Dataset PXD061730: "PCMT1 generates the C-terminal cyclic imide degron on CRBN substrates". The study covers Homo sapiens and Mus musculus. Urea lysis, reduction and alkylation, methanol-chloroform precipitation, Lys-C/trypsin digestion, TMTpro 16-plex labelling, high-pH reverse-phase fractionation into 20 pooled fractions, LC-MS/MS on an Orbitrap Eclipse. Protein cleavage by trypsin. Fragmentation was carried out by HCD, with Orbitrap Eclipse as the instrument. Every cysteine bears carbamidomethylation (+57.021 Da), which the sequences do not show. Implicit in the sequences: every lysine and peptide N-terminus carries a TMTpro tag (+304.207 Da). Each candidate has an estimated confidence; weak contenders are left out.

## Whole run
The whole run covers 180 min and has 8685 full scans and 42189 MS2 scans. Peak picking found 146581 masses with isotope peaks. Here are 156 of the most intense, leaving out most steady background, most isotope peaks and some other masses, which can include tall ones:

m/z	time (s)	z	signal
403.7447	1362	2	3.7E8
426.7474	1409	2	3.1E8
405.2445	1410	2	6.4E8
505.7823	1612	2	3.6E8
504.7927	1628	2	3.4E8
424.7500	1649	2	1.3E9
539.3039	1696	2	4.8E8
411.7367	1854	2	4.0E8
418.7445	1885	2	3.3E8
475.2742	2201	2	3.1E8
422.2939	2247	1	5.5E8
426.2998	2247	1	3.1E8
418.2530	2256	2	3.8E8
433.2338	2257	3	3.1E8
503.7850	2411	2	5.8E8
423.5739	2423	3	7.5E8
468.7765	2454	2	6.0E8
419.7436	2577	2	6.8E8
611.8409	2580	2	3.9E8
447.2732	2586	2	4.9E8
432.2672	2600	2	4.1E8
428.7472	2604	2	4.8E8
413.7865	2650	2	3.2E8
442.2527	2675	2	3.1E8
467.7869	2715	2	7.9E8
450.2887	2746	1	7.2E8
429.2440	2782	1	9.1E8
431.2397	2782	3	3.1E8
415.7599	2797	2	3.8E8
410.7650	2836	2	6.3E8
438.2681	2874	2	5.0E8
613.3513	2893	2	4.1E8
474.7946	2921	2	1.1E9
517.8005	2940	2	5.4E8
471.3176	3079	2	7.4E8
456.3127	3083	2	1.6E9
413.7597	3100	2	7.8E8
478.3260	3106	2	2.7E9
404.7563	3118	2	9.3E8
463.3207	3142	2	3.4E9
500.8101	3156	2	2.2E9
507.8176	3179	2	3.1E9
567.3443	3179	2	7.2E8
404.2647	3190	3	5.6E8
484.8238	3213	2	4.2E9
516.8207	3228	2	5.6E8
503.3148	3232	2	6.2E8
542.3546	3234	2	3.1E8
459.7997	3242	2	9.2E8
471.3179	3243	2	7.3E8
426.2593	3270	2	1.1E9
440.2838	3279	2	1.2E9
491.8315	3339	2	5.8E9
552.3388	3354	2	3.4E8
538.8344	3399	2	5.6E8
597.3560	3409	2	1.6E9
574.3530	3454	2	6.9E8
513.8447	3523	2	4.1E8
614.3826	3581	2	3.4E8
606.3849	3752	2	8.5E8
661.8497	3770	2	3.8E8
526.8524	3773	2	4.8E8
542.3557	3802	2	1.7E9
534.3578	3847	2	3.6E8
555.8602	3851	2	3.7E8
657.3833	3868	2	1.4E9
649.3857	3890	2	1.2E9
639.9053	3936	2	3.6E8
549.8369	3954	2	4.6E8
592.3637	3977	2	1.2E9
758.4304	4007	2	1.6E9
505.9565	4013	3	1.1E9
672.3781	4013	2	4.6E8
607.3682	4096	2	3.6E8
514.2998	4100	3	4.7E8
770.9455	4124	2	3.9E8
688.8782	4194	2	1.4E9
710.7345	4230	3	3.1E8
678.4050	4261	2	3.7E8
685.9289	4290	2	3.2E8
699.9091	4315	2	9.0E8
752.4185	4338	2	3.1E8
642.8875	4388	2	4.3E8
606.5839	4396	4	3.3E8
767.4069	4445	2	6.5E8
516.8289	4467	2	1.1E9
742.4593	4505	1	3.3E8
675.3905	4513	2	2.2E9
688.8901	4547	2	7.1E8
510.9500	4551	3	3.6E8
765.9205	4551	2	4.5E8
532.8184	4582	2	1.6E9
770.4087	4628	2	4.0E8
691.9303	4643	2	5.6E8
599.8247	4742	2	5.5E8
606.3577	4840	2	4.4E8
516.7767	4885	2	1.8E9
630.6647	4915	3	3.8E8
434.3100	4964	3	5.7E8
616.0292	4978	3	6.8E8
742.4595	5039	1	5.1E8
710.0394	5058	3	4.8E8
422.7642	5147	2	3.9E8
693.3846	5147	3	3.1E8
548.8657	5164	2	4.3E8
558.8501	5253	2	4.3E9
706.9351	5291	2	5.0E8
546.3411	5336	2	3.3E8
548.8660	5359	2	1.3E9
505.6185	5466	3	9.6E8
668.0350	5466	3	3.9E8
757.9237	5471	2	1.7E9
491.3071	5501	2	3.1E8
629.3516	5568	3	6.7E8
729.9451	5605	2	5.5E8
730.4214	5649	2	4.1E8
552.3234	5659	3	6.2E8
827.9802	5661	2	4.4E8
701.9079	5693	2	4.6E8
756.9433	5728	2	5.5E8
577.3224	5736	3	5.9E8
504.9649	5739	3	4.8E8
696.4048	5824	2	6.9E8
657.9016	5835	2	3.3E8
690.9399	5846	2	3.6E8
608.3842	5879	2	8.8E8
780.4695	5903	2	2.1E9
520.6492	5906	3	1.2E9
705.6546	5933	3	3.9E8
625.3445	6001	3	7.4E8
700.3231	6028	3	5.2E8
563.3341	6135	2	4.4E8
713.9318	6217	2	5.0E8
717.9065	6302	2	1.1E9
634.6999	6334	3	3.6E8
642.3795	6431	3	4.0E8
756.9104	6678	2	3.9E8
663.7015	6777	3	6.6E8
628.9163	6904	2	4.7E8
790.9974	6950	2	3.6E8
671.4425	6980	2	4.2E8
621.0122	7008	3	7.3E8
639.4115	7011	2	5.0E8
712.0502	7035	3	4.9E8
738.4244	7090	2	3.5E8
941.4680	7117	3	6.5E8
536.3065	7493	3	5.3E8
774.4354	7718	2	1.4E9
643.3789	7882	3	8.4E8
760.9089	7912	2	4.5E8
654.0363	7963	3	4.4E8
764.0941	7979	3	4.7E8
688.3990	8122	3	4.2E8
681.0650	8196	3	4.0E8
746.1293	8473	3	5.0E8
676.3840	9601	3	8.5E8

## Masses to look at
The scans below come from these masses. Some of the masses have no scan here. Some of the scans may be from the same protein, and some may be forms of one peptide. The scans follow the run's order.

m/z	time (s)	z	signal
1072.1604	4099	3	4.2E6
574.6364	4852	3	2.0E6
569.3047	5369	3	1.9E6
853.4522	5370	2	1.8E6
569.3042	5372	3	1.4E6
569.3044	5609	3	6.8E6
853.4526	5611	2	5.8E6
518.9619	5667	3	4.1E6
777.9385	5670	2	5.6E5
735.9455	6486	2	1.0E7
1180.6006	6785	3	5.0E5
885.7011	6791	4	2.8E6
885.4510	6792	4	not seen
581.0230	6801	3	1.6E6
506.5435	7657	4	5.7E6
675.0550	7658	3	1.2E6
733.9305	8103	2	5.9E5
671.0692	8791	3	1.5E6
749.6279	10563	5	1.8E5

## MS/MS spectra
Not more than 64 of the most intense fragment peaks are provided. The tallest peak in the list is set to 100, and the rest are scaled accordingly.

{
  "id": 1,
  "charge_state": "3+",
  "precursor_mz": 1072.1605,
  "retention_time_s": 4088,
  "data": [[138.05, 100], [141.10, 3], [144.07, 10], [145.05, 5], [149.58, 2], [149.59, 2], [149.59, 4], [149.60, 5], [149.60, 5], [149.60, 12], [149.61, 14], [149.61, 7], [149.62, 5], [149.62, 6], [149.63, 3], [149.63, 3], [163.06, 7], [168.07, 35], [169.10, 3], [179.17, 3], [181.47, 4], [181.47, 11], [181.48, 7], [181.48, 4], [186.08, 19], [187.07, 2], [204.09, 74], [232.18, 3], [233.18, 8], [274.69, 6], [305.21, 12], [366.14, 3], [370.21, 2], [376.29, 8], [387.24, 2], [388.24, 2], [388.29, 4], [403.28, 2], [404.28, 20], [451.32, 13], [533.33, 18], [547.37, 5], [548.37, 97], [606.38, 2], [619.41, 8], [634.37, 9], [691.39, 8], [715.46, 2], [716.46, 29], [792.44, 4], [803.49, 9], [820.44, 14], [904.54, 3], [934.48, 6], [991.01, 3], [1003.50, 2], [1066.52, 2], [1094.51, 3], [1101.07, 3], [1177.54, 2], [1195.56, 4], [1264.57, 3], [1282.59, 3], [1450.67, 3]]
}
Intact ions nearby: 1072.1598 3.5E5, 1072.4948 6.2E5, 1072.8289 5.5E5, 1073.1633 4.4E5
Annotation: nothing assigned
Hits: unidentified

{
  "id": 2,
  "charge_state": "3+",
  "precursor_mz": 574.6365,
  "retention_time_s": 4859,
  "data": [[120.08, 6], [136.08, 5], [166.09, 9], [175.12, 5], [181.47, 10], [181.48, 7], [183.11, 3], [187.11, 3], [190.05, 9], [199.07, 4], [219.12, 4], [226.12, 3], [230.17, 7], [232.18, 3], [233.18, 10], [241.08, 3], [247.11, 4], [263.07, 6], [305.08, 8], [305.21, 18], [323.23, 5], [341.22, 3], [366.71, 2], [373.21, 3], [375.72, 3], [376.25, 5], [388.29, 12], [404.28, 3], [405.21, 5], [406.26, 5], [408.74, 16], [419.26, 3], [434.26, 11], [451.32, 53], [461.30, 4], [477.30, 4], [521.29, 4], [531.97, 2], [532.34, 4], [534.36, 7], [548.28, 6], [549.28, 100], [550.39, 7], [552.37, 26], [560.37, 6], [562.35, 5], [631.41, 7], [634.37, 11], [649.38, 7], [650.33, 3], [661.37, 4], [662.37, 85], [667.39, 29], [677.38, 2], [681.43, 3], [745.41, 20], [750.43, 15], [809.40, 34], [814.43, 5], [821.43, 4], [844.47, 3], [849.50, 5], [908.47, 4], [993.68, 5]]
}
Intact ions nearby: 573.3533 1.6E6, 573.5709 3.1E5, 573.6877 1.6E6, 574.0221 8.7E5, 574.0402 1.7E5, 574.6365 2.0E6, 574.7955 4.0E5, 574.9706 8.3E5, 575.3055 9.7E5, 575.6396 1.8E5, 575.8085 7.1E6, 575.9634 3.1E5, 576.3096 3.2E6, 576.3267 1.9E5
Annotation:
mz,ion
219.12,internal-M(+15.99)V-CO
247.11,internal-M(+15.99)V
263.07,internal-M(+15.99)D
305.21,whole tag
406.26,a1
434.26,b1
451.32,y1
521.29,a2
534.36,y2-H2O
549.28,b2
552.37,y2
634.37,a3
649.38,y3-H2O
662.37,b3
667.39,y3
745.41,b4-CH4SO
750.43,y4-CH4SO
809.40,b4
814.43,y4
844.47,b5-CH4SO
849.50,y5-CH4SO
908.47,b5
Hits:
1) EDIM(+15.99)VM(+15.99)DTK - 99%
Protein: Inositol 1,4,5-trisphosphate-gated calcium channel ITPR1 (Itpr1, P11881)

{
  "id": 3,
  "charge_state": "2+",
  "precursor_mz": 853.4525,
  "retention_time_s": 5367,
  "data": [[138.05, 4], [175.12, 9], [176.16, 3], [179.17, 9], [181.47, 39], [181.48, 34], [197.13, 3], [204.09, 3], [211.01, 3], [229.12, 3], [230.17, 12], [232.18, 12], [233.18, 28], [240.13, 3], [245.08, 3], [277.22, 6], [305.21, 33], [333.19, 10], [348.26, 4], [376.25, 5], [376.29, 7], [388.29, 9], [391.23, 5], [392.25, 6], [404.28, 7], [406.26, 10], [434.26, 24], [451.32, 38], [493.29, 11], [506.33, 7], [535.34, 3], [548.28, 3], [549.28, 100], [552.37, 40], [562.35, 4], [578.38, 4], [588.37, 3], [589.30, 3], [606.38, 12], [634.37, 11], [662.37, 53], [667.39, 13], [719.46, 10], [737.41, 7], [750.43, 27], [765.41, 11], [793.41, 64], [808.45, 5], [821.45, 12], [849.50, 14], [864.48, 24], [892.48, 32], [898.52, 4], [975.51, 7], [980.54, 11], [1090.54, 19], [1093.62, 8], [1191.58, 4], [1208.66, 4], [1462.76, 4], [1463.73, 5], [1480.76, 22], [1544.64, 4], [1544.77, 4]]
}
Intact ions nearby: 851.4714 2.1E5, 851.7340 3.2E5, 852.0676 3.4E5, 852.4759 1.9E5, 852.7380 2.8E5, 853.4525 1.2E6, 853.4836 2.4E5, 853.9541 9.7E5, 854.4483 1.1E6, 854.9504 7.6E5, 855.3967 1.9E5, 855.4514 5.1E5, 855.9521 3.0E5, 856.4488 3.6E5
Compared with scan 2, this peptide measures about 16.00 Da lighter. Recurring here: scan 2's b1, b2, b3, y1, y2 and y3. Shifted by that mass: that scan's b4 to 793.41, b5 to 892.48.
Annotation:
mz,ion
229.12,internal-DI
305.21,whole tag
406.26,a1
434.26,b1
451.32,y1
535.34,y2-NH3
549.28,b2
552.37,y2
634.37,a3
662.37,b3
667.39,y3
750.43,y4-CH4SO
765.41,a4
793.41,b4
821.45,prec-CH4SO^2
849.50,y5-CH4SO
864.48,a5
892.48,b5
975.51,b6-CH4SO
980.54,y6-CH4SO
1090.54,b7-CH4SO
1093.62,y7-CH4SO
1191.58,b8-CH4SO
1208.66,y8-CH4SO
Hits:
1) EDIMVM(+15.99)DTK - 99%
Protein: Inositol 1,4,5-trisphosphate-gated calcium channel ITPR1 (Itpr1, P11881)

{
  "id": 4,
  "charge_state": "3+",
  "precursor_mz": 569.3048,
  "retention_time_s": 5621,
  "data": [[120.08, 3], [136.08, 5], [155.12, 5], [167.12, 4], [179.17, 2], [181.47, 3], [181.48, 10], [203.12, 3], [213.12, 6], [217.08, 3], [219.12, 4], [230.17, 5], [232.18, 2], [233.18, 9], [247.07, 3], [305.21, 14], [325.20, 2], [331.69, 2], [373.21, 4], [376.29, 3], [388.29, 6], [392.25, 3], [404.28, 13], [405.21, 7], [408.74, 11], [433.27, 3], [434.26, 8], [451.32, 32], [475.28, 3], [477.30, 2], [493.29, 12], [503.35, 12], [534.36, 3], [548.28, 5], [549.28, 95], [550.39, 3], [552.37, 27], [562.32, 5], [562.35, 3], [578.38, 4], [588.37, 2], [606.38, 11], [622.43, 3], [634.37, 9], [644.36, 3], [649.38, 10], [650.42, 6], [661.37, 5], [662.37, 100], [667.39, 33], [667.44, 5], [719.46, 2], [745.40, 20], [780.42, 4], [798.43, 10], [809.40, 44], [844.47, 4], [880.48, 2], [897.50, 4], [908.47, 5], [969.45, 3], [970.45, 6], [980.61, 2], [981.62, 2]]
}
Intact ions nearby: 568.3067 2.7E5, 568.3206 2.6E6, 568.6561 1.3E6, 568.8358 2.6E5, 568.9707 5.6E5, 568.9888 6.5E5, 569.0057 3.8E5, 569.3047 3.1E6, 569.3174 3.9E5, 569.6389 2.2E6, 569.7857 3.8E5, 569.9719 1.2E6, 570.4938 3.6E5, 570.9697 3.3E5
Same neutral mass as scan 3, in a different charge state, but 4 min later. A modification may sit on another residue here, which would move the fragments between the two sites. The peaks in common include scan 3's b1, b2, b3, y1, y2 and y3.
Annotation:
mz,ion
217.08,internal-DT
247.07,internal-MD
305.21,whole tag
325.20,y3-H2O^2
434.26,b1
451.32,y1
534.36,y2-H2O
549.28,b2
552.37,y2
634.37,a3
644.36,b3-H2O
649.38,y3-H2O
662.37,b3
667.39,y3
745.40,b4-CH4SO
780.42,y4-H2O
798.43,y4
809.40,b4
844.47,b5-CH4SO
880.48,y5-NH3
897.50,y5
908.47,b5
Hits:
1) EDIM(+15.99)VMDTK - 99%
Protein: Inositol 1,4,5-trisphosphate-gated calcium channel ITPR1 (Itpr1, P11881)

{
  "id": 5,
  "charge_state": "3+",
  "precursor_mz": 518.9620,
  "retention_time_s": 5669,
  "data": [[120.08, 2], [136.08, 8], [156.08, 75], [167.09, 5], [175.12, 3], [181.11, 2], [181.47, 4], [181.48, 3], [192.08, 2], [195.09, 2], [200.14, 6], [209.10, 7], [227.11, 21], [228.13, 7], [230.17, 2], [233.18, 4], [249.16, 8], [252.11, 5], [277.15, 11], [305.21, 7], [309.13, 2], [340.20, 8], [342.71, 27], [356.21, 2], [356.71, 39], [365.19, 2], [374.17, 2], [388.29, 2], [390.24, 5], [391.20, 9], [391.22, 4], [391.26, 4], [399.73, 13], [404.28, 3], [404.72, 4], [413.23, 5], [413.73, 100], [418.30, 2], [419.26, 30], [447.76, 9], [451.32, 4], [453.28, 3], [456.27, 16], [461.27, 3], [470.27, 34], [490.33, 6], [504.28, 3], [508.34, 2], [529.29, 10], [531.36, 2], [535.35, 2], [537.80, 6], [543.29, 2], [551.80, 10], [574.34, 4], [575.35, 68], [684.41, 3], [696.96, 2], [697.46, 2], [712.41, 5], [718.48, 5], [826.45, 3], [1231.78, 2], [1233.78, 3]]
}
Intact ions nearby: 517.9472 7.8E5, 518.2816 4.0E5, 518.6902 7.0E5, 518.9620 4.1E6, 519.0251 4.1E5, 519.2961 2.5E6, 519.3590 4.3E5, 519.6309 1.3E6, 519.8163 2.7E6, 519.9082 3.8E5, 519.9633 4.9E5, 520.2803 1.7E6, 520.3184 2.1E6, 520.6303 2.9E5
Annotation:
mz,ion
136.08,Imm-Y
156.08,y1
167.09,internal-GH-CO
195.09,internal-GH
200.14,internal-NI-CO
209.10,y2-H2O
227.11,y2
228.13,internal-NI
249.16,internal-IY-CO
252.11,internal-HN
277.15,internal-IY
305.21,whole tag
309.13,internal-GHN
340.20,y3
356.71,b4^2
365.19,internal-HNI
390.24,internal-IYI
391.20,internal-NIY
391.26,a1
404.72,b5-H2O^2
413.73,b5^2
419.26,b1
453.28,y4
461.27,b6-H2O^2
470.27,b6^2
490.33,a2
504.28,internal-NIYI
543.29,b7-NH3^2
551.80,b7^2
575.35,b3
684.41,a4
712.41,b4
826.45,b5
Hits:
1) NVGHNIYILAH - 99%
Protein: Inositol 1,4,5-trisphosphate-gated calcium channel ITPR1 (Itpr1, P11881)

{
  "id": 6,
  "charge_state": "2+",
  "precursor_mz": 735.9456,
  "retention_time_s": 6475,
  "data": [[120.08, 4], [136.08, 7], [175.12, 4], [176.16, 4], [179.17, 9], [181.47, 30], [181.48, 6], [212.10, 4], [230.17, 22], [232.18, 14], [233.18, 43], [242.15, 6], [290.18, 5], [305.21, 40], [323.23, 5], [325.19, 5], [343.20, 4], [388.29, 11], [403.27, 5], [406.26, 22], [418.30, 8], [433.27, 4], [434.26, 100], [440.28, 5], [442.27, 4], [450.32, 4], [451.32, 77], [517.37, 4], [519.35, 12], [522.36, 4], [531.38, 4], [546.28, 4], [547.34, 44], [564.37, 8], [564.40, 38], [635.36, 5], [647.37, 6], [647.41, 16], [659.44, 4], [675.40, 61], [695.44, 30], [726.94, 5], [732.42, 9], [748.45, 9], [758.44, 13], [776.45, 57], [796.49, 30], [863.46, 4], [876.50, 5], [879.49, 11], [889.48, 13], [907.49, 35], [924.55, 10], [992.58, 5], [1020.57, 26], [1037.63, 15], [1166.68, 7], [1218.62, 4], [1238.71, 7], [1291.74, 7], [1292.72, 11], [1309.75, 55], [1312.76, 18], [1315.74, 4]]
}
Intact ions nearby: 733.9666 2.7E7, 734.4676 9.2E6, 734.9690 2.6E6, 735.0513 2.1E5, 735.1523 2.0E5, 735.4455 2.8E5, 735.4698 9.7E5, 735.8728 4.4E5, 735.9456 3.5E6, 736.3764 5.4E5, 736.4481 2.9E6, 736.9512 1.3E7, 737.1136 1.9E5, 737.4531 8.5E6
Annotation:
mz,ion
242.15,internal-LQ
305.21,whole tag
325.19,internal-LQT-H2O
343.20,internal-LQT
406.26,a1
434.26,b1
451.32,y1
519.35,a2
547.34,b2
564.40,y2
647.41,a3
675.40,b3
695.44,y3
726.94,prec-H2O^2
748.45,a4
758.44,b4-H2O
776.45,b4
796.49,y4
879.49,a5
889.48,b5-H2O
907.49,b5
924.55,y5
992.58,a6
1020.57,b6
1037.63,y6
Hits:
1) ELQTMLK - 99%
Protein: Inositol 1,4,5-trisphosphate-gated calcium channel ITPR1 (Itpr1, P11881)

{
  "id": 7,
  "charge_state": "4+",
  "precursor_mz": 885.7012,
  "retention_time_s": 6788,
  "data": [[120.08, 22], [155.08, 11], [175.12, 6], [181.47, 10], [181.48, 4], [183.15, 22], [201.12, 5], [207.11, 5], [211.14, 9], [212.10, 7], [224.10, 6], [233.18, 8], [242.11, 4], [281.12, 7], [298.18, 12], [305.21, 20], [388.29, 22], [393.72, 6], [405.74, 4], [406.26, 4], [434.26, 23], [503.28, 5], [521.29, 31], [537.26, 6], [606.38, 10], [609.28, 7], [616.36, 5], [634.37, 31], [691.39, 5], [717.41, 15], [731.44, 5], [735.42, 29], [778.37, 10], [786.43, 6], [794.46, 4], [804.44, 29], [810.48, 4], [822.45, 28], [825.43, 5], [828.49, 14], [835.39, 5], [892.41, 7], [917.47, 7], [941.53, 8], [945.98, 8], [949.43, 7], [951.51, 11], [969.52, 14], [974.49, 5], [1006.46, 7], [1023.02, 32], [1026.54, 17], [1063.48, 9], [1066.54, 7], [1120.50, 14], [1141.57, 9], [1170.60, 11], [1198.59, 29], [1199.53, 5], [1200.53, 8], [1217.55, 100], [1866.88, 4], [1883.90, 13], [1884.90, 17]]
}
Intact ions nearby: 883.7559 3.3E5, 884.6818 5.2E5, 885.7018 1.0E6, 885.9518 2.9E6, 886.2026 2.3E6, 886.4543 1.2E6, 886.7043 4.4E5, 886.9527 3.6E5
Annotation:
mz,ion
120.08,Imm-F
155.08,internal-GP
175.12,y1
183.15,internal-PL-CO
201.12,internal-SL
211.14,internal-PL
212.10,internal-PGG
224.10,internal-SPG-H2O
242.11,internal-SPG
298.18,internal-PLS
305.21,whole tag
406.26,a1
434.26,b1
503.28,b2-H2O
521.29,b2
537.26,y5
606.38,a3
609.28,y15^2
616.36,b3-H2O
634.37,b3
717.41,b4-H2O
735.42,b4
778.37,y8
794.46,a5
804.44,b5-H2O
822.45,b5
825.43,y16^2
828.49,internal-PGGPSK
835.39,y9
892.41,y10
917.47,y18^2
941.53,a6
945.98,y19^2
949.43,y11
951.51,b6-H2O
969.52,b6
974.49,y20^2
1006.46,y12
1023.02,y21^2
1026.54,b7
1063.48,y13
1066.54,y22^2
1120.50,y14
1141.57,b8
1170.60,a9
1198.59,b9
1199.53,y15-H2O
1200.53,y15-NH3
1217.55,y15
Hits:
1) ESLTSFGN(+0.98)GPLSPGGPSKPGGGGGGPGSSSTSR - 90%
Protein: Inositol 1,4,5-trisphosphate-gated calcium channel ITPR1 (Itpr1, P11881)

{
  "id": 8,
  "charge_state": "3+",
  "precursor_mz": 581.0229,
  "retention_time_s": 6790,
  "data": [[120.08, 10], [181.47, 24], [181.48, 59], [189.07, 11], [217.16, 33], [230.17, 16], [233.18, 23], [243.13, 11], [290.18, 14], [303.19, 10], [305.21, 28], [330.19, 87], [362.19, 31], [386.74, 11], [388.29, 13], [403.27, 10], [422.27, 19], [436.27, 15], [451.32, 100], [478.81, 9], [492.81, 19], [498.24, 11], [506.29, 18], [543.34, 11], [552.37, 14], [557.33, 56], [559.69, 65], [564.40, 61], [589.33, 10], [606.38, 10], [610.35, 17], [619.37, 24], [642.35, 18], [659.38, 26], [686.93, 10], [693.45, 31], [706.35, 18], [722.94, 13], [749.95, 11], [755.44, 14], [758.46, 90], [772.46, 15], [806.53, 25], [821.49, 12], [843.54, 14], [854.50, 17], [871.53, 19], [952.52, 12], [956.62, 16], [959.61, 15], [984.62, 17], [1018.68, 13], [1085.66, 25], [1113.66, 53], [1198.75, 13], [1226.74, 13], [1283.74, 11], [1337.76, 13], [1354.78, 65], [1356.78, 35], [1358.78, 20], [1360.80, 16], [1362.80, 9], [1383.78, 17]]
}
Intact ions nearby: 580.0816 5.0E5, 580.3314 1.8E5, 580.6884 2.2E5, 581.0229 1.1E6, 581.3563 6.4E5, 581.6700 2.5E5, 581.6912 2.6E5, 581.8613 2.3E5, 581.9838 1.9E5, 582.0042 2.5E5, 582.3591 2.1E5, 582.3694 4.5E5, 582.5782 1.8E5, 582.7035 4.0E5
Annotation:
mz,ion
305.21,whole tag
362.19,b3^2
451.32,y1
559.69,prec-CH4SO^3
564.40,y2
589.33,b7^2
659.38,b3-CH4SO
693.45,y3
706.35,b3-NH3
772.46,b4-CH4SO
806.53,y4
871.53,b5-CH4SO
984.62,b6-CH4SO
1018.68,y6
1113.66,b7-CH4SO
1226.74,b8-CH4SO
Hits:
1) RM(+15.99)DLVLELK - 99%
Protein: Inositol 1,4,5-trisphosphate-gated calcium channel ITPR1 (Itpr1, P11881)

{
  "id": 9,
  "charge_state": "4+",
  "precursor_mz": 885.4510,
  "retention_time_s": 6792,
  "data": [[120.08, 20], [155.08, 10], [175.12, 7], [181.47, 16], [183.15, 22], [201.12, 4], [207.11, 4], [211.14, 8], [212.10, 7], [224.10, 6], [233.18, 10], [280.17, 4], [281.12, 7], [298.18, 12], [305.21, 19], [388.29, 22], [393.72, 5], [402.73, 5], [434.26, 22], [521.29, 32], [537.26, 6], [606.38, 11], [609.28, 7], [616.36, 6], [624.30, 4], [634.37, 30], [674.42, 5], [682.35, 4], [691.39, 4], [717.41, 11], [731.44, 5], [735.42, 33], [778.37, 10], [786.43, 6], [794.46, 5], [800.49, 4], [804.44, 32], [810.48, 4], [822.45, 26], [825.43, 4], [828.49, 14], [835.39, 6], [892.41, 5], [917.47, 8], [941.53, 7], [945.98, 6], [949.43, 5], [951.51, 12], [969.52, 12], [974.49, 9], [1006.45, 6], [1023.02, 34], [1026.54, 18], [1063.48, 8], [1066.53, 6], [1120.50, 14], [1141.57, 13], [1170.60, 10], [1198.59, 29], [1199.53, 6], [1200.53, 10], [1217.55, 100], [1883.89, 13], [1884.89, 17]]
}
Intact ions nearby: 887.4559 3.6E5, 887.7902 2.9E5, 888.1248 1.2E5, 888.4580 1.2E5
Against scan 7, this peptide measures about 1.00 Da lighter. Shared peaks include scan 7's y15, y15^2, y16^2, y18^2, y19^2, y20^2, y21^2 and y22^2.
Annotation:
mz,ion
120.08,Imm-F
155.08,internal-GP
175.12,y1
183.15,internal-PL-CO
201.12,internal-SL
211.14,internal-PL
212.10,internal-PGG
280.17,internal-PLS-H2O
298.18,internal-PLS
305.21,whole tag
434.26,b1
521.29,b2
537.26,y5
606.38,a3
609.28,y15^2
616.36,b3-H2O
624.30,y6
634.37,b3
674.42,internal-GPSK
682.35,y21^3
717.41,b4-H2O
735.42,b4
778.37,y8
794.46,a5
804.44,b5-H2O
822.45,b5
825.43,y16^2
828.49,internal-PGGPSK
835.39,y9
892.41,y10
917.47,y18^2
941.53,a6
945.98,y19^2
949.43,y11
951.51,b6-H2O
969.52,b6
974.49,y20^2
1006.45,y12
1023.02,y21^2
1026.54,b7
1063.48,y13
1066.53,y22^2
1120.50,y14
1199.53,y15-H2O
1200.53,y15-NH3
1217.55,y15
Hits:
1) ESLTSFGNGPLSPGGPSKPGGGGGGPGSSSTSR - 90%
Protein: Inositol 1,4,5-trisphosphate-gated calcium channel ITPR1 (Itpr1, P11881)

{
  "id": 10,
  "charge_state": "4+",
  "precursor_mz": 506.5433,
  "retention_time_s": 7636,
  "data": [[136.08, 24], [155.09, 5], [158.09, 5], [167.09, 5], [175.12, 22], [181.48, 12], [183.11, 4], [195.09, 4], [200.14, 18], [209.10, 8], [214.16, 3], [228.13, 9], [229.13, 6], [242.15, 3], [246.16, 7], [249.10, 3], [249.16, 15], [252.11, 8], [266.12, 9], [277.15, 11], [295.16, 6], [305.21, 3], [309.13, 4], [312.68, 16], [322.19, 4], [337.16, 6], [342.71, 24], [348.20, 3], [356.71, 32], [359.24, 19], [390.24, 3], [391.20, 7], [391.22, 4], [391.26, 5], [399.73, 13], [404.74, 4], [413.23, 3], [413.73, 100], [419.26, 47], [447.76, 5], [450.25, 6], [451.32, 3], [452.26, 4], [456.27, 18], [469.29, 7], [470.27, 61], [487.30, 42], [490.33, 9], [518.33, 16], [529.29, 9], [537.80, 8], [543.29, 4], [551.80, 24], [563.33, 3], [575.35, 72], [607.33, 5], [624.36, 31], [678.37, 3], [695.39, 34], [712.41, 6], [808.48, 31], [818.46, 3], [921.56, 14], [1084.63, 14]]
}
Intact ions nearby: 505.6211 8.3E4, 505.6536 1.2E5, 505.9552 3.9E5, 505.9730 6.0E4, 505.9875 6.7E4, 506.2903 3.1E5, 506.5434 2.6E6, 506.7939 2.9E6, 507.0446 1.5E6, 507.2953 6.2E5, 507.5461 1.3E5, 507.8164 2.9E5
Relative to scan 5, the neutral mass is about 468.28 Da heavier. Recurring here: that scan's b1, b3, b4, b4^2, b5^2, b6^2 and b7^2. Moved by the same mass: scan 5's y1 to 624.36 (y5 here), y2 to 695.39 (y6 here), y3 to 808.48 (y7 here), y4 to 921.56 (y8 here).
Annotation:
mz,ion
136.08,Imm-Y
158.09,y1-NH3
167.09,internal-GH-CO
175.12,y1
195.09,internal-GH
200.14,internal-NI-CO
209.10,internal-AH
214.16,internal-QL-CO
228.13,internal-NI
229.13,y2-NH3
242.15,internal-QL
246.16,y2
249.16,internal-IY-CO
252.11,internal-HN
266.12,internal-HQ
277.15,internal-IY
305.21,whole tag
309.13,internal-GHN
312.68,y5^2
322.19,internal-LAH
337.16,internal-AHQ
348.20,y6^2
356.71,b4^2
359.24,y3
390.24,internal-IYI
391.20,internal-NIY
391.26,a1
404.74,y7^2
413.73,b5^2
419.26,b1
450.25,internal-LAHQ
469.29,y4-H2O
470.27,b6^2
487.30,y4
490.33,a2
518.33,b2
543.29,b7-NH3^2
551.80,b7^2
575.35,b3
607.33,y5-NH3
624.36,y5
678.37,y6-NH3
695.39,y6
712.41,b4
808.48,y7
921.56,y8
1084.63,y9
Hits:
1) NVGHNIYILAHQLAR - 99%
Protein: Inositol 1,4,5-trisphosphate-gated calcium channel ITPR1 (Itpr1, P11881)

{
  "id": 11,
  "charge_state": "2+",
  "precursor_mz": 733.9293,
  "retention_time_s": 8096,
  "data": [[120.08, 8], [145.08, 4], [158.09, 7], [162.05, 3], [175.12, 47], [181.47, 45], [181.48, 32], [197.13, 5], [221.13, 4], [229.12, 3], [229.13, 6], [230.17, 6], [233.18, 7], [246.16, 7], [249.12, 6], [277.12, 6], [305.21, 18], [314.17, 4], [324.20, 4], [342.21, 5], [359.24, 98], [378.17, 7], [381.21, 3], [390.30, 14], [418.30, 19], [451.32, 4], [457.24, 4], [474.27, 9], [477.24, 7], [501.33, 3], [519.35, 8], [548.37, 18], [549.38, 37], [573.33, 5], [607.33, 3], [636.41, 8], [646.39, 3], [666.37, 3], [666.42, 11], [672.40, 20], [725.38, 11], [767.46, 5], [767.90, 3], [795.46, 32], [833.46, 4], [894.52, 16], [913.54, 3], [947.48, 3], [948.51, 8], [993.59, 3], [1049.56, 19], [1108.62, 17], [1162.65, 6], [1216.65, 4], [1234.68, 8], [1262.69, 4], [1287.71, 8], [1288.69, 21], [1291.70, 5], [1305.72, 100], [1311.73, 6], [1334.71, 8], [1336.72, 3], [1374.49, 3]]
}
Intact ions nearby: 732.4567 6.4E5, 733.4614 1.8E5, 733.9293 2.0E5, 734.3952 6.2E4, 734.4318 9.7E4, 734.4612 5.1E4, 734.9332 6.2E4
Annotation:
mz,ion
120.08,Imm-F
158.09,y1-NH3
175.12,y1
221.13,internal-TF-CO
229.12,internal-EV
229.13,y2-NH3
246.16,y2
249.12,internal-TF
277.12,internal-FE
305.21,whole tag
314.17,internal-VVN(+0.98)
342.21,y3-NH3
359.24,y3
378.17,internal-TFE
390.30,a1
418.30,b1
457.24,y4-NH3
474.27,y4
477.24,internal-TFEV
501.33,b2-H2O
519.35,b2
573.33,y5
666.42,b3
672.40,y6
767.46,a4
795.46,b4
894.52,b5
948.51,y8
993.59,b6
1049.56,y9
1108.62,b7
Hits:
1) LTFEVVN(+0.98)LAR - 99%
Protein: Inositol 1,4,5-trisphosphate-gated calcium channel ITPR1 (Itpr1, P11881)

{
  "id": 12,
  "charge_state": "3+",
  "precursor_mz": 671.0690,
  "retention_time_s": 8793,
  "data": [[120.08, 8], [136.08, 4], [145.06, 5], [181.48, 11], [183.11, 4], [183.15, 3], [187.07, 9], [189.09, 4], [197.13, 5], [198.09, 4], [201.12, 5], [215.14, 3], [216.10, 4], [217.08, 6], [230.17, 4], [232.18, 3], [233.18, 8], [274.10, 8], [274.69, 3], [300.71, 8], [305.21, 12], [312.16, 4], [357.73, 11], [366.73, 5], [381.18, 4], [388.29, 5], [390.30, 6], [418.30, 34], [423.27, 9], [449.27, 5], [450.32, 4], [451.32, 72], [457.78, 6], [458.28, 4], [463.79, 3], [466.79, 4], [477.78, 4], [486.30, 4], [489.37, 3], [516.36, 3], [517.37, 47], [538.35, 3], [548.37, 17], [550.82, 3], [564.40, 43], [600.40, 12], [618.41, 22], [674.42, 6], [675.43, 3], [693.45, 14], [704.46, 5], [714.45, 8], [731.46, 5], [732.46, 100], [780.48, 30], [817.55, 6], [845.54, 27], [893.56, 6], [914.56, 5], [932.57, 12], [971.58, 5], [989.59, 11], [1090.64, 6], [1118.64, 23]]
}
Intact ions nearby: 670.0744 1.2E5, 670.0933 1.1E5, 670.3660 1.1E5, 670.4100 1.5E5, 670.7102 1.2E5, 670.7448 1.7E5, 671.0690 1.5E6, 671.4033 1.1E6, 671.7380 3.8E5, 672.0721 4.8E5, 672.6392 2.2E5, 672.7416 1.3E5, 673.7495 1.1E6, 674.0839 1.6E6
Annotation:
mz,ion
145.06,internal-SG
183.11,internal-VT-H2O
187.07,internal-GQ(+0.98)
189.09,internal-SE-CO
198.09,internal-TN-H2O
201.12,internal-VT
216.10,internal-TN
217.08,internal-SE
274.10,internal-SGQ(+0.98)
305.21,whole tag
390.30,a1
418.30,b1
451.32,y1
489.37,a2
517.37,b2
564.40,y2
600.40,b3-H2O
618.41,b3
693.45,y3
704.46,a4
714.45,b4-H2O
732.46,b4
780.48,y4
817.55,a5
845.54,b5
893.56,y5
914.56,b6-H2O
932.57,b6
971.58,b7-H2O
989.59,b7
1090.64,a8
1118.64,b8
Hits:
1) LVTNLSGQ(+0.98)LSELK - 99%
Protein: Inositol 1,4,5-trisphosphate-gated calcium channel ITPR1 (Itpr1, P11881)

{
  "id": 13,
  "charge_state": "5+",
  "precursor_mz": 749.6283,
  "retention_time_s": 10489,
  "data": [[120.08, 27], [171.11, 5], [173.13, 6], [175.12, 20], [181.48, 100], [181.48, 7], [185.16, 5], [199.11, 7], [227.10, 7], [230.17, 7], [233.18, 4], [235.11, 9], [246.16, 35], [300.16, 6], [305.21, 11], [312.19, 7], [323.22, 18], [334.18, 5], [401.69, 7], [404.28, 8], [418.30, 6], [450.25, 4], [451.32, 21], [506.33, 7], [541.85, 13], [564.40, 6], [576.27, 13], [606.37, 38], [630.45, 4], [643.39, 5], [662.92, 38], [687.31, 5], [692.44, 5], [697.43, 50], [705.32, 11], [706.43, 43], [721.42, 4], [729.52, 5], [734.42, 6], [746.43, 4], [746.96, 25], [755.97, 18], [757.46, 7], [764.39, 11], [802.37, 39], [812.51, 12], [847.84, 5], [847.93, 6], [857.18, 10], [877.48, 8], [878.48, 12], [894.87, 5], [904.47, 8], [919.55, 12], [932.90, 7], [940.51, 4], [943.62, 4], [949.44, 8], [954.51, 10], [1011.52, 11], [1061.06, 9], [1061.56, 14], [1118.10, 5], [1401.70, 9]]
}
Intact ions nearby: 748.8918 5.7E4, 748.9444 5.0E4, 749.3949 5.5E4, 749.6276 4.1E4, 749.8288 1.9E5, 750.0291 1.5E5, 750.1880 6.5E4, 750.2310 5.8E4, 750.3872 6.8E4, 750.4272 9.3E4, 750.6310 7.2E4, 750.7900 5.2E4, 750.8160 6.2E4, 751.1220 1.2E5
Annotation:
mz,ion
120.08,Imm-F
175.12,y1
199.11,internal-PE-CO
227.10,internal-PE
246.16,y2
305.21,whole tag
401.69,y7^2
418.30,b1
506.33,b6^2
541.85,b7^2
576.27,y5
606.37,b8^2
662.92,b9^2
687.31,y6-H2O
697.43,b10-H2O^2
705.32,y6
706.43,b10^2
746.96,b11-H2O^2
755.97,b11^2
802.37,y7
812.51,b12^2
847.93,y14^2
857.18,b20^3
894.87,b21^3
904.47,y15^2
919.55,b14^2
949.44,y8
954.51,y25^3
1011.52,y17^2
1061.06,y18^2
1061.56,y18^2 M+1
1401.70,y12
Hits:
1) LRPLVQAELSVLVDVLHRPELLFPENTDAR - 99%
Protein: Inositol 1,4,5-trisphosphate-gated calcium channel ITPR1 (Itpr1, P11881)

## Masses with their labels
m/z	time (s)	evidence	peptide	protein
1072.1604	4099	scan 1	unassigned	-
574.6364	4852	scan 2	EDIM(+15.99)VM(+15.99)DTK	Itpr1
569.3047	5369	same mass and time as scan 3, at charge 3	EDIMVM(+15.99)DTK	Itpr1
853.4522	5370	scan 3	EDIMVM(+15.99)DTK	Itpr1
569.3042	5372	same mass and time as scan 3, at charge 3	EDIMVM(+15.99)DTK	Itpr1
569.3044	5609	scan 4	EDIM(+15.99)VMDTK	Itpr1
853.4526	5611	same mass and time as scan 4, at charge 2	EDIM(+15.99)VMDTK	Itpr1
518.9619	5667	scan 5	NVGHNIYILAH	Itpr1
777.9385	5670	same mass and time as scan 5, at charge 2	NVGHNIYILAH	Itpr1
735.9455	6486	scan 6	ELQTMLK	Itpr1
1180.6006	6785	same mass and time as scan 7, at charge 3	ESLTSFGN(+0.98)GPLSPGGPSKPGGGGGGPGSSSTSR	Itpr1
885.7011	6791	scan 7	ESLTSFGN(+0.98)GPLSPGGPSKPGGGGGGPGSSSTSR	Itpr1
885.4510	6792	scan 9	ESLTSFGNGPLSPGGPSKPGGGGGGPGSSSTSR	Itpr1
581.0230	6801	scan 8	RM(+15.99)DLVLELK	Itpr1
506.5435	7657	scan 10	NVGHNIYILAHQLAR	Itpr1
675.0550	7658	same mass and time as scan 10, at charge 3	NVGHNIYILAHQLAR	Itpr1
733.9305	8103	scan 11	LTFEVVN(+0.98)LAR	Itpr1
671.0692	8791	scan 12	LVTNLSGQ(+0.98)LSELK	Itpr1
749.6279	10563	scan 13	LRPLVQAELSVLVDVLHRPELLFPENTDAR	Itpr1

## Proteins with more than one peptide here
- Scans 2, 3, 4, 5, 6, 7, 8, 9, 10, 11, 12 and 13: 9 peptides of Inositol 1,4,5-trisphosphate-gated calcium channel ITPR1 (Itpr1, P11881). These scans cover residues 862-871, 963-971, 1614-1643, 1754-1786, 2080-2088, 2150-2164, 2168-2174 and 2707-2719 of its 2749 residues.